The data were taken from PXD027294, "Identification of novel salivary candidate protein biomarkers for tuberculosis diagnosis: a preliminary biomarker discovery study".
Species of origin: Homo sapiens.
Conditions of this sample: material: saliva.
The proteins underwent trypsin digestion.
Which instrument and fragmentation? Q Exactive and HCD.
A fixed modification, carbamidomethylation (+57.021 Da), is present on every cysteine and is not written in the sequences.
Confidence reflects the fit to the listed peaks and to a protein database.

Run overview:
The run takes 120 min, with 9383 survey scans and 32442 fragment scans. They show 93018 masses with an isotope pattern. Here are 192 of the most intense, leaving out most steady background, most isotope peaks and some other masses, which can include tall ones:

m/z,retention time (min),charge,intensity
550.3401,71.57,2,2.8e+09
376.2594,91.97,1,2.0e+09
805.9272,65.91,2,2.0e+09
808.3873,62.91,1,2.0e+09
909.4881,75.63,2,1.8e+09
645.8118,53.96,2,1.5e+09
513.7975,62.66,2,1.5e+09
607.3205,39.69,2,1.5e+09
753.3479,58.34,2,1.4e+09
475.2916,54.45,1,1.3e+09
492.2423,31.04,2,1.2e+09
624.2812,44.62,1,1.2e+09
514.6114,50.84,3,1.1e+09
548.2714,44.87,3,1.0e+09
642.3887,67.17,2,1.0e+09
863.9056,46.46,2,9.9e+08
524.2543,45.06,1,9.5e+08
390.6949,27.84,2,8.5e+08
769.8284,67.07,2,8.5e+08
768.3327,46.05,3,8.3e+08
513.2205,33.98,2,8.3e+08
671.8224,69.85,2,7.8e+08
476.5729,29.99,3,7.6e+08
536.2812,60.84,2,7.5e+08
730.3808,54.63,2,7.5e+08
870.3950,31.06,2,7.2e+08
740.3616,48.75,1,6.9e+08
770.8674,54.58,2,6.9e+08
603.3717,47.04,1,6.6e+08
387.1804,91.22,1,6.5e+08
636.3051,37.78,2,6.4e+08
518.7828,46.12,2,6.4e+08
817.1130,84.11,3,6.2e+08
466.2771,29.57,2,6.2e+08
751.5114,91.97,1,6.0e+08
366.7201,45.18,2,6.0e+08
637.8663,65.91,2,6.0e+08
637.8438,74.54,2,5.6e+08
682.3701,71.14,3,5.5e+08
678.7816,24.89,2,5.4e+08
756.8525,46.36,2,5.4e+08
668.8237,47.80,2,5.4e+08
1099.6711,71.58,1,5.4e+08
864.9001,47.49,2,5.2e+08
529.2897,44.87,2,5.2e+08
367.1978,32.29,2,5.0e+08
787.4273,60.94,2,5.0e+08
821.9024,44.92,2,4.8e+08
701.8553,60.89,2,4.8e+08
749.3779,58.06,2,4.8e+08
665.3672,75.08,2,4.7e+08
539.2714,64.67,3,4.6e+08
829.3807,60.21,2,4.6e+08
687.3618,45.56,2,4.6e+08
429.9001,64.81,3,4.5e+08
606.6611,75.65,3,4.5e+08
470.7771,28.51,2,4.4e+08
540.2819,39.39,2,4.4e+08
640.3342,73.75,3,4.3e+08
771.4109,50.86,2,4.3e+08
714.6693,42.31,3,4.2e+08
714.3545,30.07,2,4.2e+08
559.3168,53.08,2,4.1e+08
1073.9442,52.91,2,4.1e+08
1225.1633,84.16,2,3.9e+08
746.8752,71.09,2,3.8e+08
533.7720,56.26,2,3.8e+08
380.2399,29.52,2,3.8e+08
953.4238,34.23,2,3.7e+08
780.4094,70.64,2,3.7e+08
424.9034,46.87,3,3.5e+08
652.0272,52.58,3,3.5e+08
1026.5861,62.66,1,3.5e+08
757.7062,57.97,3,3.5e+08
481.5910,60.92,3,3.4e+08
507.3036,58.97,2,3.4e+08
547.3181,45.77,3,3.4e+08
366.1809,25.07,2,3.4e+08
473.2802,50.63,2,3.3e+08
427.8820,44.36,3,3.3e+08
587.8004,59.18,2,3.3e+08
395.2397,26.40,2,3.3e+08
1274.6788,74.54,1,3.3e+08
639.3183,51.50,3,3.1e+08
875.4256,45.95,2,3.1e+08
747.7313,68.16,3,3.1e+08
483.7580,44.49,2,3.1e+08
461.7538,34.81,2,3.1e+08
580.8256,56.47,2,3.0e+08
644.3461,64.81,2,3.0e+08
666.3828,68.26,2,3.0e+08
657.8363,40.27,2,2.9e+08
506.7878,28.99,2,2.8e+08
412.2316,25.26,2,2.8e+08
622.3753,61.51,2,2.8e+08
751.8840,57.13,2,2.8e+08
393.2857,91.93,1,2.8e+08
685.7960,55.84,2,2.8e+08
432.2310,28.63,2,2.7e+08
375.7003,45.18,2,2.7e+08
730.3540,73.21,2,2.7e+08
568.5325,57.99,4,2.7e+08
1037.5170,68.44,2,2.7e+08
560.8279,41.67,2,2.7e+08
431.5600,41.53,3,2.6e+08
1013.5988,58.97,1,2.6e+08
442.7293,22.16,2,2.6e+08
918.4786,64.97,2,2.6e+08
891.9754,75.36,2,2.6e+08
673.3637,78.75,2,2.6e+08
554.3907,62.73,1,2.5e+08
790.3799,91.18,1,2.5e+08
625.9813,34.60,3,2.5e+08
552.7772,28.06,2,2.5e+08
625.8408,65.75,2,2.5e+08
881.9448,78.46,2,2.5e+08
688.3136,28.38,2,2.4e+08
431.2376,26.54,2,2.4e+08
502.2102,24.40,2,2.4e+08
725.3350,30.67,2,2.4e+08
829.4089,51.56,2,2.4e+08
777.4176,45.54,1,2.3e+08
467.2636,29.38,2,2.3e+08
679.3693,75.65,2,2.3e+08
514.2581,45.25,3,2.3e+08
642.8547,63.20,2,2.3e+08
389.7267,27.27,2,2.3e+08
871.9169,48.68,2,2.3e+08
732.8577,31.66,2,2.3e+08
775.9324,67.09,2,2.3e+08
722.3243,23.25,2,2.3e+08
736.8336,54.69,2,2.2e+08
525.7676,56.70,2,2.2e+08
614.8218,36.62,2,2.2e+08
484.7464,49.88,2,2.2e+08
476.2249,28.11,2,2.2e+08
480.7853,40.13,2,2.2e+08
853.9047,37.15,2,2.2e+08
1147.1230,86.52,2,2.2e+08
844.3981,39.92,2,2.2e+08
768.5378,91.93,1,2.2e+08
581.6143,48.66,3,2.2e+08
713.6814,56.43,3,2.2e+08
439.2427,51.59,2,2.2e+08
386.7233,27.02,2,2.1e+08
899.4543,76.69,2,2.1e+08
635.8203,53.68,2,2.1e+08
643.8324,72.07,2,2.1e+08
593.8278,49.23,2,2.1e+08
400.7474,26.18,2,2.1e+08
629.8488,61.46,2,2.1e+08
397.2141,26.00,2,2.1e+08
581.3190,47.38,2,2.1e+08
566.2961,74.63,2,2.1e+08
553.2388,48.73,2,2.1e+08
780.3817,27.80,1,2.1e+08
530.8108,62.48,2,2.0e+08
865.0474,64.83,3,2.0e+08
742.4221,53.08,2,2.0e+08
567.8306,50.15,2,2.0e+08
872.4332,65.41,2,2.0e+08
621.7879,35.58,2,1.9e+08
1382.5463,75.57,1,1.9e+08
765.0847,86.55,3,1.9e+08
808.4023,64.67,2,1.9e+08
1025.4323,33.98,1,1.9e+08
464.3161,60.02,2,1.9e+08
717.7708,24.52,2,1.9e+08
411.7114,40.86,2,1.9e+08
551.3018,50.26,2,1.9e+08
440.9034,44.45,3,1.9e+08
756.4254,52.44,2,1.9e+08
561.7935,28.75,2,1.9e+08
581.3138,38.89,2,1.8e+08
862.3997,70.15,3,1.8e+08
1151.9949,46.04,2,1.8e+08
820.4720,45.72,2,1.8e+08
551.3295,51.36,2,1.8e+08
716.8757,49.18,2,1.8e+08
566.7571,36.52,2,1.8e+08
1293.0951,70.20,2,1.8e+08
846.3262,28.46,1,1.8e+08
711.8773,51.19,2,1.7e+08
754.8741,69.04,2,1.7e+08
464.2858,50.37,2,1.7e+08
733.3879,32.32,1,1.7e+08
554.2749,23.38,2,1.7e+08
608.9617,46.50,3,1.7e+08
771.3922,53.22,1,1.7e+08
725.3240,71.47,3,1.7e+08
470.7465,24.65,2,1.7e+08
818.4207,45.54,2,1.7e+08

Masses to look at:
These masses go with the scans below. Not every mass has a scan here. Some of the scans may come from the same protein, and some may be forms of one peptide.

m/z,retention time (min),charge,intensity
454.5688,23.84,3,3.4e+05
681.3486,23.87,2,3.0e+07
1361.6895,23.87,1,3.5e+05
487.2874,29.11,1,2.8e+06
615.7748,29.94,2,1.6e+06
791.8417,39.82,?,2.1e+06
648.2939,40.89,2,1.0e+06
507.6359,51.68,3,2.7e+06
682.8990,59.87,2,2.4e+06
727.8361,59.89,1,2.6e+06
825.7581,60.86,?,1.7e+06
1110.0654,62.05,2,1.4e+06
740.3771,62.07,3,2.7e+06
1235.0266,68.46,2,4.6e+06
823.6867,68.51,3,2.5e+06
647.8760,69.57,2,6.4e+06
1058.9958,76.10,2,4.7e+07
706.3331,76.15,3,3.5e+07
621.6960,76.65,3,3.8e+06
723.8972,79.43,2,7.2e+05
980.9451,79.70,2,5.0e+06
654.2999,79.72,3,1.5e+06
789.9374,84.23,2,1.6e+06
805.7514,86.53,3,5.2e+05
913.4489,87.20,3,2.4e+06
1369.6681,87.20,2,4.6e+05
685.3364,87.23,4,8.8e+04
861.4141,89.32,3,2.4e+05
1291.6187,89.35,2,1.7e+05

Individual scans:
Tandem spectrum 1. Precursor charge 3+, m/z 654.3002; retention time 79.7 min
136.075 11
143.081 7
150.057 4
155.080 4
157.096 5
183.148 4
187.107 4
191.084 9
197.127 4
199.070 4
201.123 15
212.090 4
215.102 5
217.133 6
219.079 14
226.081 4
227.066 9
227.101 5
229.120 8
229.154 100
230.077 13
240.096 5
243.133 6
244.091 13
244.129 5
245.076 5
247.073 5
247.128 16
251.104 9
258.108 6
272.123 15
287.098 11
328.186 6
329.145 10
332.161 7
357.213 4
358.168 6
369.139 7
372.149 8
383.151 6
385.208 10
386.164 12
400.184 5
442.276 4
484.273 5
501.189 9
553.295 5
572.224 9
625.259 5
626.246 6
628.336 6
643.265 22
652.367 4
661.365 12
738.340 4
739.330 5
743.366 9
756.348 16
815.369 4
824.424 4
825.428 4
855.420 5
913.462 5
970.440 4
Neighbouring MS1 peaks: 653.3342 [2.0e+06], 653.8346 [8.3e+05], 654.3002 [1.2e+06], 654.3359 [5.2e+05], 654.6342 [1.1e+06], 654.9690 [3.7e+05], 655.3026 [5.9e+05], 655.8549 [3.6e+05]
Annotated peaks:
643.265 → b6
247.128 → y2
756.348 → b7
272.123 → int. EAA
244.091 → b2
386.164 → int. QQE
287.098 → int. NDG
385.208 → int. EAAL
329.145 → int. QEA
227.066 → b2-17
572.224 → b5
501.189 → b4
372.149 → b3
229.120 → y2-18
328.186 → int. LVD
855.420 → b8
625.259 → b6-18
738.340 → b7-18
970.440 → b9
226.081 → b2-18
Potential peptides:
1. DQQEAALVDMVNDGVEDL | 0.99

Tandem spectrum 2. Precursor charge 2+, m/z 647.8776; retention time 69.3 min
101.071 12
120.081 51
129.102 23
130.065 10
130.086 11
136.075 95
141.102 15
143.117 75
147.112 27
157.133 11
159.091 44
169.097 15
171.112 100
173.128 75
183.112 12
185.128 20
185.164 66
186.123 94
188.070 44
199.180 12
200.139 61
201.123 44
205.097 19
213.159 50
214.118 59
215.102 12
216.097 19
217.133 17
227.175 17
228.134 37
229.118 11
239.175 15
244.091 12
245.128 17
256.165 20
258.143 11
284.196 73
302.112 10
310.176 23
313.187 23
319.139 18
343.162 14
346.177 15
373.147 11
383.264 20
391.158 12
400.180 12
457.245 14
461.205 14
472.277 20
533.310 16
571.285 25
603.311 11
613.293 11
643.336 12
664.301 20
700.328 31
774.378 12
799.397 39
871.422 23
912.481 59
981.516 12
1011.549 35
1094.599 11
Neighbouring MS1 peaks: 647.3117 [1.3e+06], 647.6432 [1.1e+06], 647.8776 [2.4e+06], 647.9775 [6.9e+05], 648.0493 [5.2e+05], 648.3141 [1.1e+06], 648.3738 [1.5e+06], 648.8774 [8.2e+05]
Annotated peaks:
171.112 → b2
136.075 → imm. Y
143.117 → a2
284.196 → b3
912.481 → y7
120.081 → imm. F
799.397 → y6
1011.549 → y8
700.328 → y5
147.112 → y1
571.285 → y4
129.102 → y1-18
310.176 → y2
383.264 → b4
457.245 → y3
343.162 → int. VEN
391.158 → int. ENF
373.147 → int. ENF-18
130.086 → y1-17
Potential peptides:
1. AVIVLVENFYK | 0.90

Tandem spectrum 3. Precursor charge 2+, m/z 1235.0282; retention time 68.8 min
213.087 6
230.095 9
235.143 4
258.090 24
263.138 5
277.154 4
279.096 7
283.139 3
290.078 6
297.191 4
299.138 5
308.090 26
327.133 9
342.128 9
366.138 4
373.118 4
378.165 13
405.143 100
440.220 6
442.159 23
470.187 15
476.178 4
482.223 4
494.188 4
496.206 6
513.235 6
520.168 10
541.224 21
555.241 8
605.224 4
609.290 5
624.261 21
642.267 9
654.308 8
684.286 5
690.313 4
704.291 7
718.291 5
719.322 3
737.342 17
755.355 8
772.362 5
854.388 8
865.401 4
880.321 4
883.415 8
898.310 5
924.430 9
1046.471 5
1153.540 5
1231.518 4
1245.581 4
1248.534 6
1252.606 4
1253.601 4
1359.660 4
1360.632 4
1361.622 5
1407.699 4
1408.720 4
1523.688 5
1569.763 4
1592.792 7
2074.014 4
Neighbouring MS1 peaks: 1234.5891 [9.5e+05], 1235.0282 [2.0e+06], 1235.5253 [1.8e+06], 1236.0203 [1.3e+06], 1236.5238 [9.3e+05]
Annotated peaks:
405.143 → y3
308.090 → y2
442.159 → int. YDY
541.224 → b4
470.187 → int. PDEQ
378.165 → b3
520.168 → y4
342.128 → int. PDE
642.267 → int. PDEQAT
555.241 → int. DYYL
704.291 → b5
290.078 → y2-18
513.235 → a4
440.220 → int. YYL
263.138 → b2
235.143 → a2
605.224 → int. YDYY
373.118 → int. DPC
494.188 → int. QYSD
Potential peptides:
1. VYDYYLPDEQATIQYSDPCE | 0.90

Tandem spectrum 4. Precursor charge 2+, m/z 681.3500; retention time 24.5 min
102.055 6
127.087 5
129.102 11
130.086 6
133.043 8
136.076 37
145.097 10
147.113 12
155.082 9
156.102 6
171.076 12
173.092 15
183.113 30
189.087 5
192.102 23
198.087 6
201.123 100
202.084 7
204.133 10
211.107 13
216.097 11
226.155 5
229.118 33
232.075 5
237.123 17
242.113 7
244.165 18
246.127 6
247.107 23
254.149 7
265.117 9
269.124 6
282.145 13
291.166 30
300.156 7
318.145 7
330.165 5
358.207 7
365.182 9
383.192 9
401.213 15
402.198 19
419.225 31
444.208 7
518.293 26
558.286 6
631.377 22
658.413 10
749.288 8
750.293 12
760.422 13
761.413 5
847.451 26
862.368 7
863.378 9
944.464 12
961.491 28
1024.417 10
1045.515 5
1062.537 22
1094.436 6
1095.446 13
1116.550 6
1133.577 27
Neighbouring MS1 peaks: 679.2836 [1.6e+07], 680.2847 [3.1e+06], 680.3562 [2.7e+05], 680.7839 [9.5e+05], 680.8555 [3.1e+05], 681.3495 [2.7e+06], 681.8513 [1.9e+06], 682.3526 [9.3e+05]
Annotated peaks:
201.123 → a2
229.118 → b2
419.225 → y4
291.166 → y3
961.491 → y9
1133.577 → y11
847.451 → y8
518.293 → y5
1062.537 → y10
631.377 → y6
402.198 → y4-17
173.092 → int. AT
401.213 → y4-18
282.145 → b3-18
760.422 → y7
211.107 → b2-18
944.464 → y9-17
147.113 → y1
129.102 → y1-18
216.097 → int. TN
145.097 → int. AT-28
204.133 → y2
155.082 → int. AT-18
383.192 → b4-18
202.084 → int. NS
444.208 → int. NSEL
300.156 → b3
198.087 → int. TN-18
102.055 → a1
1116.550 → y11-17
558.286 → y11-18^2
130.086 → y1-17
330.165 → int. SEL
1045.515 → y10-17
Potential peptides:
1. EVATNSELVQSGK | 0.99

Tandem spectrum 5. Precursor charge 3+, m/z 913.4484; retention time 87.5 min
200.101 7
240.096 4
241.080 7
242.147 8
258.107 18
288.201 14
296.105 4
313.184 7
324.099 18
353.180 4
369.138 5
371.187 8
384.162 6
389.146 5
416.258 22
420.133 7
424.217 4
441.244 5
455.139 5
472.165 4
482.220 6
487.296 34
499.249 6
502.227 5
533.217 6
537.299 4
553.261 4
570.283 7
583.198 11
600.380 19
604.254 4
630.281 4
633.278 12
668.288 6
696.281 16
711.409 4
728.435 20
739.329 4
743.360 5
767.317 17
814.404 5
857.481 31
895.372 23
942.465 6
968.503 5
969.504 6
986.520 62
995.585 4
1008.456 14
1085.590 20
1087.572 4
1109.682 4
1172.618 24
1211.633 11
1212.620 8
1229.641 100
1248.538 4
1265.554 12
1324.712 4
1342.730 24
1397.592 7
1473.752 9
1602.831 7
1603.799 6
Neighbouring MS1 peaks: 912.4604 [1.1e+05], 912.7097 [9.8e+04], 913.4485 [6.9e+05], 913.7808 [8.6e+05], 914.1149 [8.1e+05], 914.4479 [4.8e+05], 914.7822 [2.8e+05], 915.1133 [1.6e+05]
Annotated peaks:
1229.641 → y11
986.520 → y8
487.296 → y4
857.481 → y7
1172.618 → y10
1342.730 → y12
895.372 → b7
416.258 → y3
1085.590 → y9
728.435 → y6
600.380 → y5
324.099 → b2
258.107 → int. QE
767.317 → b6
696.281 → b5
288.201 → y2
1008.456 → b8
1265.554 → b10
583.198 → b4
1211.633 → y11-18
1473.752 → y13
1212.620 → y11-17
242.147 → int. QL
371.187 → int. IQE
313.184 → int. QLA
420.133 → int. CMQ
200.101 → int. AQ
969.504 → y8-18 isotope
533.217 → int. CMQL
668.288 → a5
499.249 → int. QIQE
968.503 → y8-18
389.146 → int. QEM
502.227 → int. IQEM
455.139 → b3
441.244 → int. QLAQ
711.409 → y6-17
1324.712 → y12-18
353.180 → int. IQE-18
240.096 → int. QE-18
296.105 → a2
1248.538 → b10-17
Potential peptides:
1. YCMQLAQIQEMIGSVEEQLAQLR | 0.99

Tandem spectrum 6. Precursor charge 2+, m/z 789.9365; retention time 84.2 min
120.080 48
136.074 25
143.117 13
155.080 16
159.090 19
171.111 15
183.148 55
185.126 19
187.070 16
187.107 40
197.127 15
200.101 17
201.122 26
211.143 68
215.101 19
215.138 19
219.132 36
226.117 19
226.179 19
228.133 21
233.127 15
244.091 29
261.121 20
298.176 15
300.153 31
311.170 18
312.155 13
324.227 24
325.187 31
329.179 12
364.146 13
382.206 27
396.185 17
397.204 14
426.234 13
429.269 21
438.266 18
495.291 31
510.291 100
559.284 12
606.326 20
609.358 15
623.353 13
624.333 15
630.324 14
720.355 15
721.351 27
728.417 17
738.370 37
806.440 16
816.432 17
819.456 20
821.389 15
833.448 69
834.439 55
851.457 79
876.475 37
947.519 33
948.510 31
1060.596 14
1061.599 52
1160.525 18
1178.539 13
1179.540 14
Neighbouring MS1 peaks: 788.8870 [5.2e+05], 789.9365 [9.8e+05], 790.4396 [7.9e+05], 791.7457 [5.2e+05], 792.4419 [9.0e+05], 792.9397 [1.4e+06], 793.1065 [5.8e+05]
Annotated peaks:
510.291 → int. PLLAD
851.457 → b9
833.448 → b9-18
834.439 → b9-17
1061.599 → b11
738.370 → b8
219.132 → y2
325.187 → int. PLN
300.153 → int. LAD
948.510 → b10
244.091 → b3
721.351 → b8-17
382.206 → int. GPLN
201.122 → y2-18
324.227 → int. IPL
228.133 → int. GGL
606.326 → b7-18
438.266 → int. PLNI
728.417 → y7
396.185 → b5-18
187.070 → b2
624.333 → b7
720.355 → b8-18
609.358 → int. PLLADV
Potential peptides:
1. EGGLGPLNIPLLADVT | 0.90

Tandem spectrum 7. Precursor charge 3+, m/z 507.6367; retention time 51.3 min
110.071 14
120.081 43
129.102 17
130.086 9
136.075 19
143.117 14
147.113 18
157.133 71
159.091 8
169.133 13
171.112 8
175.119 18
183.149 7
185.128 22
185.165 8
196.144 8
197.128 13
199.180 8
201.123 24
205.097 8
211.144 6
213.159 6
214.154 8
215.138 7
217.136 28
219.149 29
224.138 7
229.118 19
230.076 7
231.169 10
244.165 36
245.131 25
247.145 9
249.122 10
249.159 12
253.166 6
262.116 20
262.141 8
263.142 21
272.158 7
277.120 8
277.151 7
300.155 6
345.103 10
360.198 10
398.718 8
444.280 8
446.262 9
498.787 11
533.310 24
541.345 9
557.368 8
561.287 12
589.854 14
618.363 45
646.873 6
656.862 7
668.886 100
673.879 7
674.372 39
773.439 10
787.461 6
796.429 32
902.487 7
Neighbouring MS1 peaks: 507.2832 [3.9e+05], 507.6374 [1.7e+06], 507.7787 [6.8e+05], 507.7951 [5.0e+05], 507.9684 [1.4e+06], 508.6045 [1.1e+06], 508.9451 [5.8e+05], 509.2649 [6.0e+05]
Annotated peaks:
668.886 → y12^2
157.133 → a2
618.363 → y11^2
796.429 → y7
533.310 → y9^2
185.128 → b2
175.119 → y1
589.854 → y10^2
360.198 → y3
446.262 → y12^3
398.718 → y7^2
272.158 → int. ITG
Potential peptides:
1. AITGILRPPLEQGR | 0.99

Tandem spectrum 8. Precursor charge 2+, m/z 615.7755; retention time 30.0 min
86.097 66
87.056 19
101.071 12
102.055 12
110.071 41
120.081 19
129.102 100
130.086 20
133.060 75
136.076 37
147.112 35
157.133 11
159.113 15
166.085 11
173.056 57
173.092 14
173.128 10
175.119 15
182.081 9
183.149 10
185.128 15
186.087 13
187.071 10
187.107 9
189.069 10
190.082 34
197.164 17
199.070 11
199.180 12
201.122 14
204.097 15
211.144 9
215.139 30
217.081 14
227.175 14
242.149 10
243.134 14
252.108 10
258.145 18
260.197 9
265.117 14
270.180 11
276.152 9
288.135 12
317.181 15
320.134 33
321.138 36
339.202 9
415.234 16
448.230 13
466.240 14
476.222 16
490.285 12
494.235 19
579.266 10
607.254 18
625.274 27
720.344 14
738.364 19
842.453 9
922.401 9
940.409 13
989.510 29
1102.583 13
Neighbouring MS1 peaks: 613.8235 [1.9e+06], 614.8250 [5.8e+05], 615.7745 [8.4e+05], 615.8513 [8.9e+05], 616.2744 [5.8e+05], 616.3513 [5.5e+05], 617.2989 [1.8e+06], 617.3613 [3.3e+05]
Annotated peaks:
133.060 → y1
86.097 → imm. L/I
173.056 → y2-17
110.071 → imm. H
190.082 → y2
215.139 → a2
625.274 → b5
87.056 → imm. N
494.235 → b4
738.364 → b6
607.254 → prec-17^2
476.222 → b4-18
720.344 → b6-18
243.134 → b2
466.240 → a4
940.409 → b8
102.055 → a1
922.401 → b8-18
Potential peptides:
1. ELNHMLSDTGN | 0.99

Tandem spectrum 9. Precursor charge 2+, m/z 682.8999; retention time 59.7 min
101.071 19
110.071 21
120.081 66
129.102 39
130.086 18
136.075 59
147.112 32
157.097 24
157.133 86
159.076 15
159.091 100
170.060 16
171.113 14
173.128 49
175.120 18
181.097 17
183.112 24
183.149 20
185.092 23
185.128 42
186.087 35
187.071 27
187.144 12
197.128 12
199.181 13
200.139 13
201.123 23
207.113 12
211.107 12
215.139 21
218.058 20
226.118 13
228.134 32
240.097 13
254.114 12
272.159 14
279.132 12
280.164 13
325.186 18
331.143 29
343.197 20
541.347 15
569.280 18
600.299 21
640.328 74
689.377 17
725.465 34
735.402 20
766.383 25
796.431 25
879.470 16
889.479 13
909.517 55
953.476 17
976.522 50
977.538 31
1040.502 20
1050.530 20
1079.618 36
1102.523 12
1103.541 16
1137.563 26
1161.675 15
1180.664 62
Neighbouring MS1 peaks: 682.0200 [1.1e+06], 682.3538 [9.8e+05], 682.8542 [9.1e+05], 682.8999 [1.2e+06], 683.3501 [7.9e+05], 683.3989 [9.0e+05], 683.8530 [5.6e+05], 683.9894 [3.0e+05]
Annotated peaks:
157.133 → a2
640.328 → y6
1180.664 → y11
909.517 → y8
185.128 → b2
1079.618 → y10
186.087 → y2-18
725.465 → b7
187.071 → y2-17
796.431 → y7
343.197 → b4
101.071 → imm. Q
325.186 → b4-18
272.159 → int. ITG
Potential peptides:
1. AITGILRPPLEQG | 0.99

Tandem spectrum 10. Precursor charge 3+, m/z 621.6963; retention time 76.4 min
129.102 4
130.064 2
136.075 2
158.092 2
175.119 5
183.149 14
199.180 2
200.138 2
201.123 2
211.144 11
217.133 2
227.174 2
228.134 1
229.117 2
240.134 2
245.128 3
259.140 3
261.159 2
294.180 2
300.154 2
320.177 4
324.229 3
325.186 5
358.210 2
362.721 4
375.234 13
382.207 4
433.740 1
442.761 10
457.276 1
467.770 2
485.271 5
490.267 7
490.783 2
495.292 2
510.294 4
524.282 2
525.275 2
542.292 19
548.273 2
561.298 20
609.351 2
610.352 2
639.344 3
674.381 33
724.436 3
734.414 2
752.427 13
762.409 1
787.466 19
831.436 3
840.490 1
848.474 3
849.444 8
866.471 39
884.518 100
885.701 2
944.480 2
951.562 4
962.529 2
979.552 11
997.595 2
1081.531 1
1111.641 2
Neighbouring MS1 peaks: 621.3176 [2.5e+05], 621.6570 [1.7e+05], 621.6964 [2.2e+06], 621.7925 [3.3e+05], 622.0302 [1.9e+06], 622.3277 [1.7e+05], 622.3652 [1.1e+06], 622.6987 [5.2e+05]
Annotated peaks:
884.518 → y8
866.471 → b9
674.381 → y6
561.298 → y5
787.466 → y7
542.292 → b6
183.149 → int. PL-28
375.234 → y3
752.427 → b8
211.144 → int. PL
979.552 → b10
442.761 → y8^2
849.444 → b9-17
175.119 → y1
485.271 → b5
325.186 → int. PLN
320.177 → b7^2
382.207 → int. GPLN
510.294 → int. PLLAD
951.562 → a10
724.436 → a8
324.229 → int. IPL
259.140 → y2-17
639.344 → b7
962.529 → b10-17
358.210 → y3-17
300.154 → int. LAD
524.282 → b6-18
997.595 → y9
200.138 → int. LN-28
1111.641 → y10
199.180 → int. LL-28
734.414 → b8-18
227.174 → int. LL
201.123 → int. VT
158.092 → y1-17
240.134 → b2-18
457.276 → a5
433.740 → b9^2
228.134 → int. LN
Potential peptides:
1. KEGGLGPLNIPLLADVTR | 0.99

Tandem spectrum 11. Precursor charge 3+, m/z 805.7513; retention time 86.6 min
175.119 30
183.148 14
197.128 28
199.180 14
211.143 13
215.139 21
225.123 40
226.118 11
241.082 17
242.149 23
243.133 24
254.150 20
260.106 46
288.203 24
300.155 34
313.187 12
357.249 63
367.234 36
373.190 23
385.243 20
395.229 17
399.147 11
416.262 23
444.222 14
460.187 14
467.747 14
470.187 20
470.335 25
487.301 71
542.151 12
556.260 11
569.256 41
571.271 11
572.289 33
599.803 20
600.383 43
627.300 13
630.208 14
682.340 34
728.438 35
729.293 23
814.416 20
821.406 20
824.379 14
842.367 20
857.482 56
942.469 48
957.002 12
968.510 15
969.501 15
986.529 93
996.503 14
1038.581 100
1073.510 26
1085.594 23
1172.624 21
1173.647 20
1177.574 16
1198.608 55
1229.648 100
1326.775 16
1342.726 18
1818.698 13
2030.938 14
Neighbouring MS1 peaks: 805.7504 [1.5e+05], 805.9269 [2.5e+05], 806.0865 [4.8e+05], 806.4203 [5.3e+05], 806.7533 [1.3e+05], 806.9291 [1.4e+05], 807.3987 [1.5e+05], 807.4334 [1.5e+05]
Relative to scan 5, this peptide measures about 323.09 Da lighter. Recurring here: that scan's y5, y6, y7, y8, y9, y10, y11 and y12. Moved by the same mass: scan 5's b4 to 260.106 (b2 here), b5 to 373.190 (b3 here), b6 to 444.222 (b4 here), b7 to 572.289 (b5 here), b10 to 942.469 (b8 here).
Annotated peaks:
1229.648 → y11
986.529 → y8
487.301 → y4
857.482 → y7
942.469 → b8
260.106 → b2
600.383 → y5
728.438 → y6
572.289 → b5
175.119 → y1
1073.510 → b9
288.203 → y2
1085.594 → y9
373.190 → b3
242.149 → int. QL
416.262 → y3
1172.624 → y10
1342.726 → y12
969.501 → y8-17
968.510 → y8-18
444.222 → b4
313.187 → int. QLA
Potential peptides:
1. MQLAQIQEMIGSVEEQLAQLR | 0.99

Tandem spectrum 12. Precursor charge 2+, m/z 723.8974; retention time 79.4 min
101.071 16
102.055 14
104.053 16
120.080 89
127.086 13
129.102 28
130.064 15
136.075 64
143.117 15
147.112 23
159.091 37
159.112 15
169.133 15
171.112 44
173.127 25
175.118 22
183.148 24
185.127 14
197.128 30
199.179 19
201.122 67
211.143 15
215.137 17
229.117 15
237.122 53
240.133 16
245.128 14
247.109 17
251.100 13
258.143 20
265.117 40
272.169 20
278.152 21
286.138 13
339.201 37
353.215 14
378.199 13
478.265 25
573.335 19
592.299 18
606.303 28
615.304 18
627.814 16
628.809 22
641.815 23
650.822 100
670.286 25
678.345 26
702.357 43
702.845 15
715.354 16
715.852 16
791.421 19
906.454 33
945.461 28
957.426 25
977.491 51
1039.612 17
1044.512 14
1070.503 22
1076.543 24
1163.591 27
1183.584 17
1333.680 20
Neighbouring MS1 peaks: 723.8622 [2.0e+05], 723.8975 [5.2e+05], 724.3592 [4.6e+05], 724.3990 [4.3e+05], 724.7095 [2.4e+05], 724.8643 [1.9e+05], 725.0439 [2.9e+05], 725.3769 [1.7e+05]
Annotated peaks:
977.491 → y9
171.112 → b2
906.454 → y8
129.102 → y1-18
1163.591 → y11
678.345 → y6
478.265 → y4
147.112 → y1
278.152 → y2
258.143 → int. GLS
791.421 → y7
240.133 → int. GLS-18
104.053 → imm. M
143.117 → a2
353.215 → b4-18
102.055 → imm. E
286.138 → int. VAD
Potential peptides:
1. IGLSVADLAESIMK | 0.99

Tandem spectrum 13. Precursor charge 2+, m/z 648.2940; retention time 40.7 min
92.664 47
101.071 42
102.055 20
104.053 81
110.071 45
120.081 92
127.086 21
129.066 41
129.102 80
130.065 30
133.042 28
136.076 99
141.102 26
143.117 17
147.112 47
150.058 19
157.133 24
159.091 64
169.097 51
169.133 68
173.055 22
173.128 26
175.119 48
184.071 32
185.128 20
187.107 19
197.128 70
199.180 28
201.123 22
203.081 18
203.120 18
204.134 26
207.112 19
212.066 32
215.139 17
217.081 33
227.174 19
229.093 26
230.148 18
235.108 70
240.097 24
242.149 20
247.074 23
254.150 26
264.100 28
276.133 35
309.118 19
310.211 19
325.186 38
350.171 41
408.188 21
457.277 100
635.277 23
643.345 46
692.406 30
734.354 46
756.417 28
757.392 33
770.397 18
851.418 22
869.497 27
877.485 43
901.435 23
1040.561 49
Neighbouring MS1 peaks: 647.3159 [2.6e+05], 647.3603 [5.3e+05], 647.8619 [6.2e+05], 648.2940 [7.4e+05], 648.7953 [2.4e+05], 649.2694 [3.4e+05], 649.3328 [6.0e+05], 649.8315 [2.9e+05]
Annotated peaks:
104.053 → imm. M
101.071 → imm. Q
217.081 → b2
264.100 → y2
247.074 → y2-17
901.435 → b8
150.058 → y1
770.397 → b7
Potential peptides:
1. TDTKPVQMMNM | 0.80
2. something unlisted | 0.20

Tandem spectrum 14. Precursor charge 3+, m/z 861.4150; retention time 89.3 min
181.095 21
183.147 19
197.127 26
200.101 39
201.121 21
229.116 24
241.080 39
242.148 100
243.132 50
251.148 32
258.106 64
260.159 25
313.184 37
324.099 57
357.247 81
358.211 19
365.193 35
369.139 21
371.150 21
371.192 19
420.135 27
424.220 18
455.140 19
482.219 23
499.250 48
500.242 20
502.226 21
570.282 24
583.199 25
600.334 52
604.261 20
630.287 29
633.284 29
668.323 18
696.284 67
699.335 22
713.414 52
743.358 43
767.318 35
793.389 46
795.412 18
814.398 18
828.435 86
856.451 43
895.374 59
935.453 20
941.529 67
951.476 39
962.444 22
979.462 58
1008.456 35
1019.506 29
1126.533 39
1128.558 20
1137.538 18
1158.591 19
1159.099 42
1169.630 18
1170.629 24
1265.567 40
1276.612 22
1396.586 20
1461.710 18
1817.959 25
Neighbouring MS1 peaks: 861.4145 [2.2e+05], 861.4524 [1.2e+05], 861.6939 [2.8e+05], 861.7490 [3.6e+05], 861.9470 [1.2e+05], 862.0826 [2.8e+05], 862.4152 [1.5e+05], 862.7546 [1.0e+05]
Against scan 5, this peptide measures about 156.10 Da lighter. Recurring here: scan 5's b2, b3, b4, b5, b6, b7, b8 and b10. Moved by the same mass: scan 5's y3 to 260.159 (y2 here).
Annotated peaks:
242.148 → y2-18
696.284 → b5
895.374 → b7
324.099 → b2
243.132 → y2-17
1265.567 → b10
313.184 → y3-18
767.318 → b6
1008.456 → b8
583.199 → b4
260.159 → y2
1396.586 → b11
455.140 → b3
Potential peptides:
1. YCMQLAQIQEMIGSVEEQLAQL | 0.90

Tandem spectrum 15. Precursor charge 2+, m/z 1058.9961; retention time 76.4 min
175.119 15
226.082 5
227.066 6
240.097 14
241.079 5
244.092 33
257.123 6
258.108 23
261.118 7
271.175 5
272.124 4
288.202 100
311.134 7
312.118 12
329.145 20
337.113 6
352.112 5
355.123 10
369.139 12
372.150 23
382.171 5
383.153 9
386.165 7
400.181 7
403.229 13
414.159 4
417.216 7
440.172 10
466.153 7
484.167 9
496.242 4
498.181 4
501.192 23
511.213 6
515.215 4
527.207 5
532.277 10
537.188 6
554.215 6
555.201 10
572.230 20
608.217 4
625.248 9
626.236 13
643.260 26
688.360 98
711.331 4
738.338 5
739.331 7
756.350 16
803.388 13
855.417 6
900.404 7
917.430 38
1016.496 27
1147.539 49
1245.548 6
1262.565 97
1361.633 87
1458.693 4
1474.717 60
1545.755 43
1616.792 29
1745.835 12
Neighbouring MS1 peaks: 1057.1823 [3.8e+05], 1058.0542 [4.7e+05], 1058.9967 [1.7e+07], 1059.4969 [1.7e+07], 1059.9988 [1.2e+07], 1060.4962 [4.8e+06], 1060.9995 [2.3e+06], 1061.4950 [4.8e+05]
Against scan 1, the neutral mass is about 156.10 Da heavier. The peaks in common include scan 1's b2, b3, b4, b5, b6, b7 and b8. Moved by the same mass: scan 1's y2 to 403.229 (y3 here).
Annotated peaks:
288.202 → y2
688.360 → y6
1262.565 → y11
1361.633 → y12
1474.717 → y13
1147.539 → y10
1545.755 → y14
917.430 → y8
244.092 → b2
1616.792 → y15
1016.496 → y9
643.260 → b6
372.150 → b3
258.108 → int. QE
501.192 → b4
329.145 → int. QEA
572.230 → b5
756.350 → b7
175.119 → y1
240.097 → int. QE-18
803.388 → y7
403.229 → y3
626.236 → b6-17
1745.835 → y16
355.123 → b3-17
532.277 → y4
555.201 → b5-17
484.167 → b4-17
386.165 → int. QQE
400.181 → int. QEAA
311.134 → int. QEA-18
900.404 → y8-17
739.331 → b7-17
227.066 → b2-17
1245.548 → y11-17
257.123 → int. QQ
554.215 → b5-18
855.417 → b8
226.082 → b2-18
738.338 → b7-18
271.175 → y2-17
272.124 → int. EAA
Potential peptides:
1. DQQEAALVDMVNDGVEDLR | 0.99

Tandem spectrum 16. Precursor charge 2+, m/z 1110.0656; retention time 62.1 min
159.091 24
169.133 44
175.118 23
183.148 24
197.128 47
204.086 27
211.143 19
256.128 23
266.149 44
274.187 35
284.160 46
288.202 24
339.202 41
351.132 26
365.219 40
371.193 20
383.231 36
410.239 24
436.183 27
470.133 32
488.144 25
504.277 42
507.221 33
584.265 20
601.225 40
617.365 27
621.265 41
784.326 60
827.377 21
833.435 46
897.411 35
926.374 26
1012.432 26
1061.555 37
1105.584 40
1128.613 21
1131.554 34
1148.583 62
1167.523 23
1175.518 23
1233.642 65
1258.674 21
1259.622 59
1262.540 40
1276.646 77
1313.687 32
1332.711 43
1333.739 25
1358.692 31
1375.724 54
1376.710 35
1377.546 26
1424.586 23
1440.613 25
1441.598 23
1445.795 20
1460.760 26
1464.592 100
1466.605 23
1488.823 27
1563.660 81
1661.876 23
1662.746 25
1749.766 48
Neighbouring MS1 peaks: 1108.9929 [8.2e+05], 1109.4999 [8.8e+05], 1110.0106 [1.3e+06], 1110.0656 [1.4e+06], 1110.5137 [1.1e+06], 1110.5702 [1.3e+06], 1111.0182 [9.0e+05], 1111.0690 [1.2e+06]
Relative to scan 4, the neutral mass is about 857.43 Da heavier. Shifted by that mass: that scan's y2 to 1061.555 (y9 here), y3 to 1148.583 (y10 here), y4 to 1276.646 (y11 here), y5 to 1375.724 (y12 here), y6 to 1488.823 (y13 here).
Annotated peaks:
1276.646 → y11
1148.583 → y10
1259.622 → y11-17
1375.724 → y12
833.435 → y7
504.277 → y4
1061.555 → y9
1131.554 → y10-17
1358.692 → y12-17
1488.823 → y13
617.365 → y5
288.202 → y2
175.118 → y1
827.377 → b8-17
584.265 → b6-18
Potential peptides:
1. EVATNSELVQSGK[+43.0058]SEISELR | 0.90

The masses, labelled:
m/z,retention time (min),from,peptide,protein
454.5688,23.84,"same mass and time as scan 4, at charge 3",EVATNSELVQSGK,"KRT14 (or a close relative), a contaminant"
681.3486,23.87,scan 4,EVATNSELVQSGK,"KRT14 (or a close relative), a contaminant"
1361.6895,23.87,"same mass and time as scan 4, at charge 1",EVATNSELVQSGK,"KRT14 (or a close relative), a contaminant"
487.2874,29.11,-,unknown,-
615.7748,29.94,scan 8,ELNHMLSDTGN,S100A16
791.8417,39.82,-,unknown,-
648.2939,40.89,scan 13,TDTKPVQMMNM (uncertain),"SERPINB5, if the peptide is right"
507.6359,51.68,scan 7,AITGILRPPLEQGR,PPL
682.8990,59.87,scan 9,AITGILRPPLEQG,PPL
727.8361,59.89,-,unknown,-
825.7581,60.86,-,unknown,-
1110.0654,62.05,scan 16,EVATNSELVQSGK[+43.0058]SEISELR,"KRT14 (or a close relative), a contaminant"
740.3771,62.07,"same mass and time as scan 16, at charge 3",EVATNSELVQSGK[+43.0058]SEISELR,"KRT14 (or a close relative), a contaminant"
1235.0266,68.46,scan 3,VYDYYLPDEQATIQYSDPCE,A2ML1
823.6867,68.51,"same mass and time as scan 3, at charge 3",VYDYYLPDEQATIQYSDPCE,A2ML1
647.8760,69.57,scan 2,AVIVLVENFYK,S100A16
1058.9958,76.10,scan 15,DQQEAALVDMVNDGVEDLR,GSTP1
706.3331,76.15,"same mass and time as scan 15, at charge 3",DQQEAALVDMVNDGVEDLR,GSTP1
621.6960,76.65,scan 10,KEGGLGPLNIPLLADVTR,PRDX2
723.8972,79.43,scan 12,IGLSVADLAESIMK,LDHA
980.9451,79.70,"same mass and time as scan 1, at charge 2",DQQEAALVDMVNDGVEDL,GSTP1
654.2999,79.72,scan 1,DQQEAALVDMVNDGVEDL,GSTP1
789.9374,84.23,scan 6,EGGLGPLNIPLLADVT,PRDX2
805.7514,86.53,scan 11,MQLAQIQEMIGSVEEQLAQLR,"KRT14 (or a close relative), a contaminant"
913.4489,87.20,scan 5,YCMQLAQIQEMIGSVEEQLAQLR,"KRT14 (or a close relative), a contaminant"
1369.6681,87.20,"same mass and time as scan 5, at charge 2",YCMQLAQIQEMIGSVEEQLAQLR,"KRT14 (or a close relative), a contaminant"
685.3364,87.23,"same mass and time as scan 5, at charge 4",YCMQLAQIQEMIGSVEEQLAQLR,"KRT14 (or a close relative), a contaminant"
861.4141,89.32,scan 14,YCMQLAQIQEMIGSVEEQLAQL,"KRT14 (or a close relative), a contaminant"
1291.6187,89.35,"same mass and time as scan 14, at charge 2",YCMQLAQIQEMIGSVEEQLAQL,"KRT14 (or a close relative), a contaminant"

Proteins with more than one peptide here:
- Scans 1 and 15: 2 peptides of Glutathione S-transferase P (GSTP1, P09211). These scans cover residues 83-101 of its 210 residues.
- Scans 2 and 8: 2 peptides of Protein S100-A16 (S100A16, Q96FQ6). These scans cover residues 11-21 and 45-55 of its 103 residues.
- Scans 4, 5, 11, 14 and 16: 5 peptides of Keratin, type I cytoskeletal 14 (KRT14, P02533), a common contaminant. These scans cover residues 316-335 and 366-388 of its 472 residues. 2 of the peptides could also come from a close relative.
- Scans 6 and 10: 2 peptides of Peroxiredoxin-2 (PRDX2, P32119). These scans cover residues 92-109 of its 198 residues.
- Scans 7 and 9: 2 peptides of Periplakin (PPL, O60437). These scans cover residues 524-537 of its 1756 residues.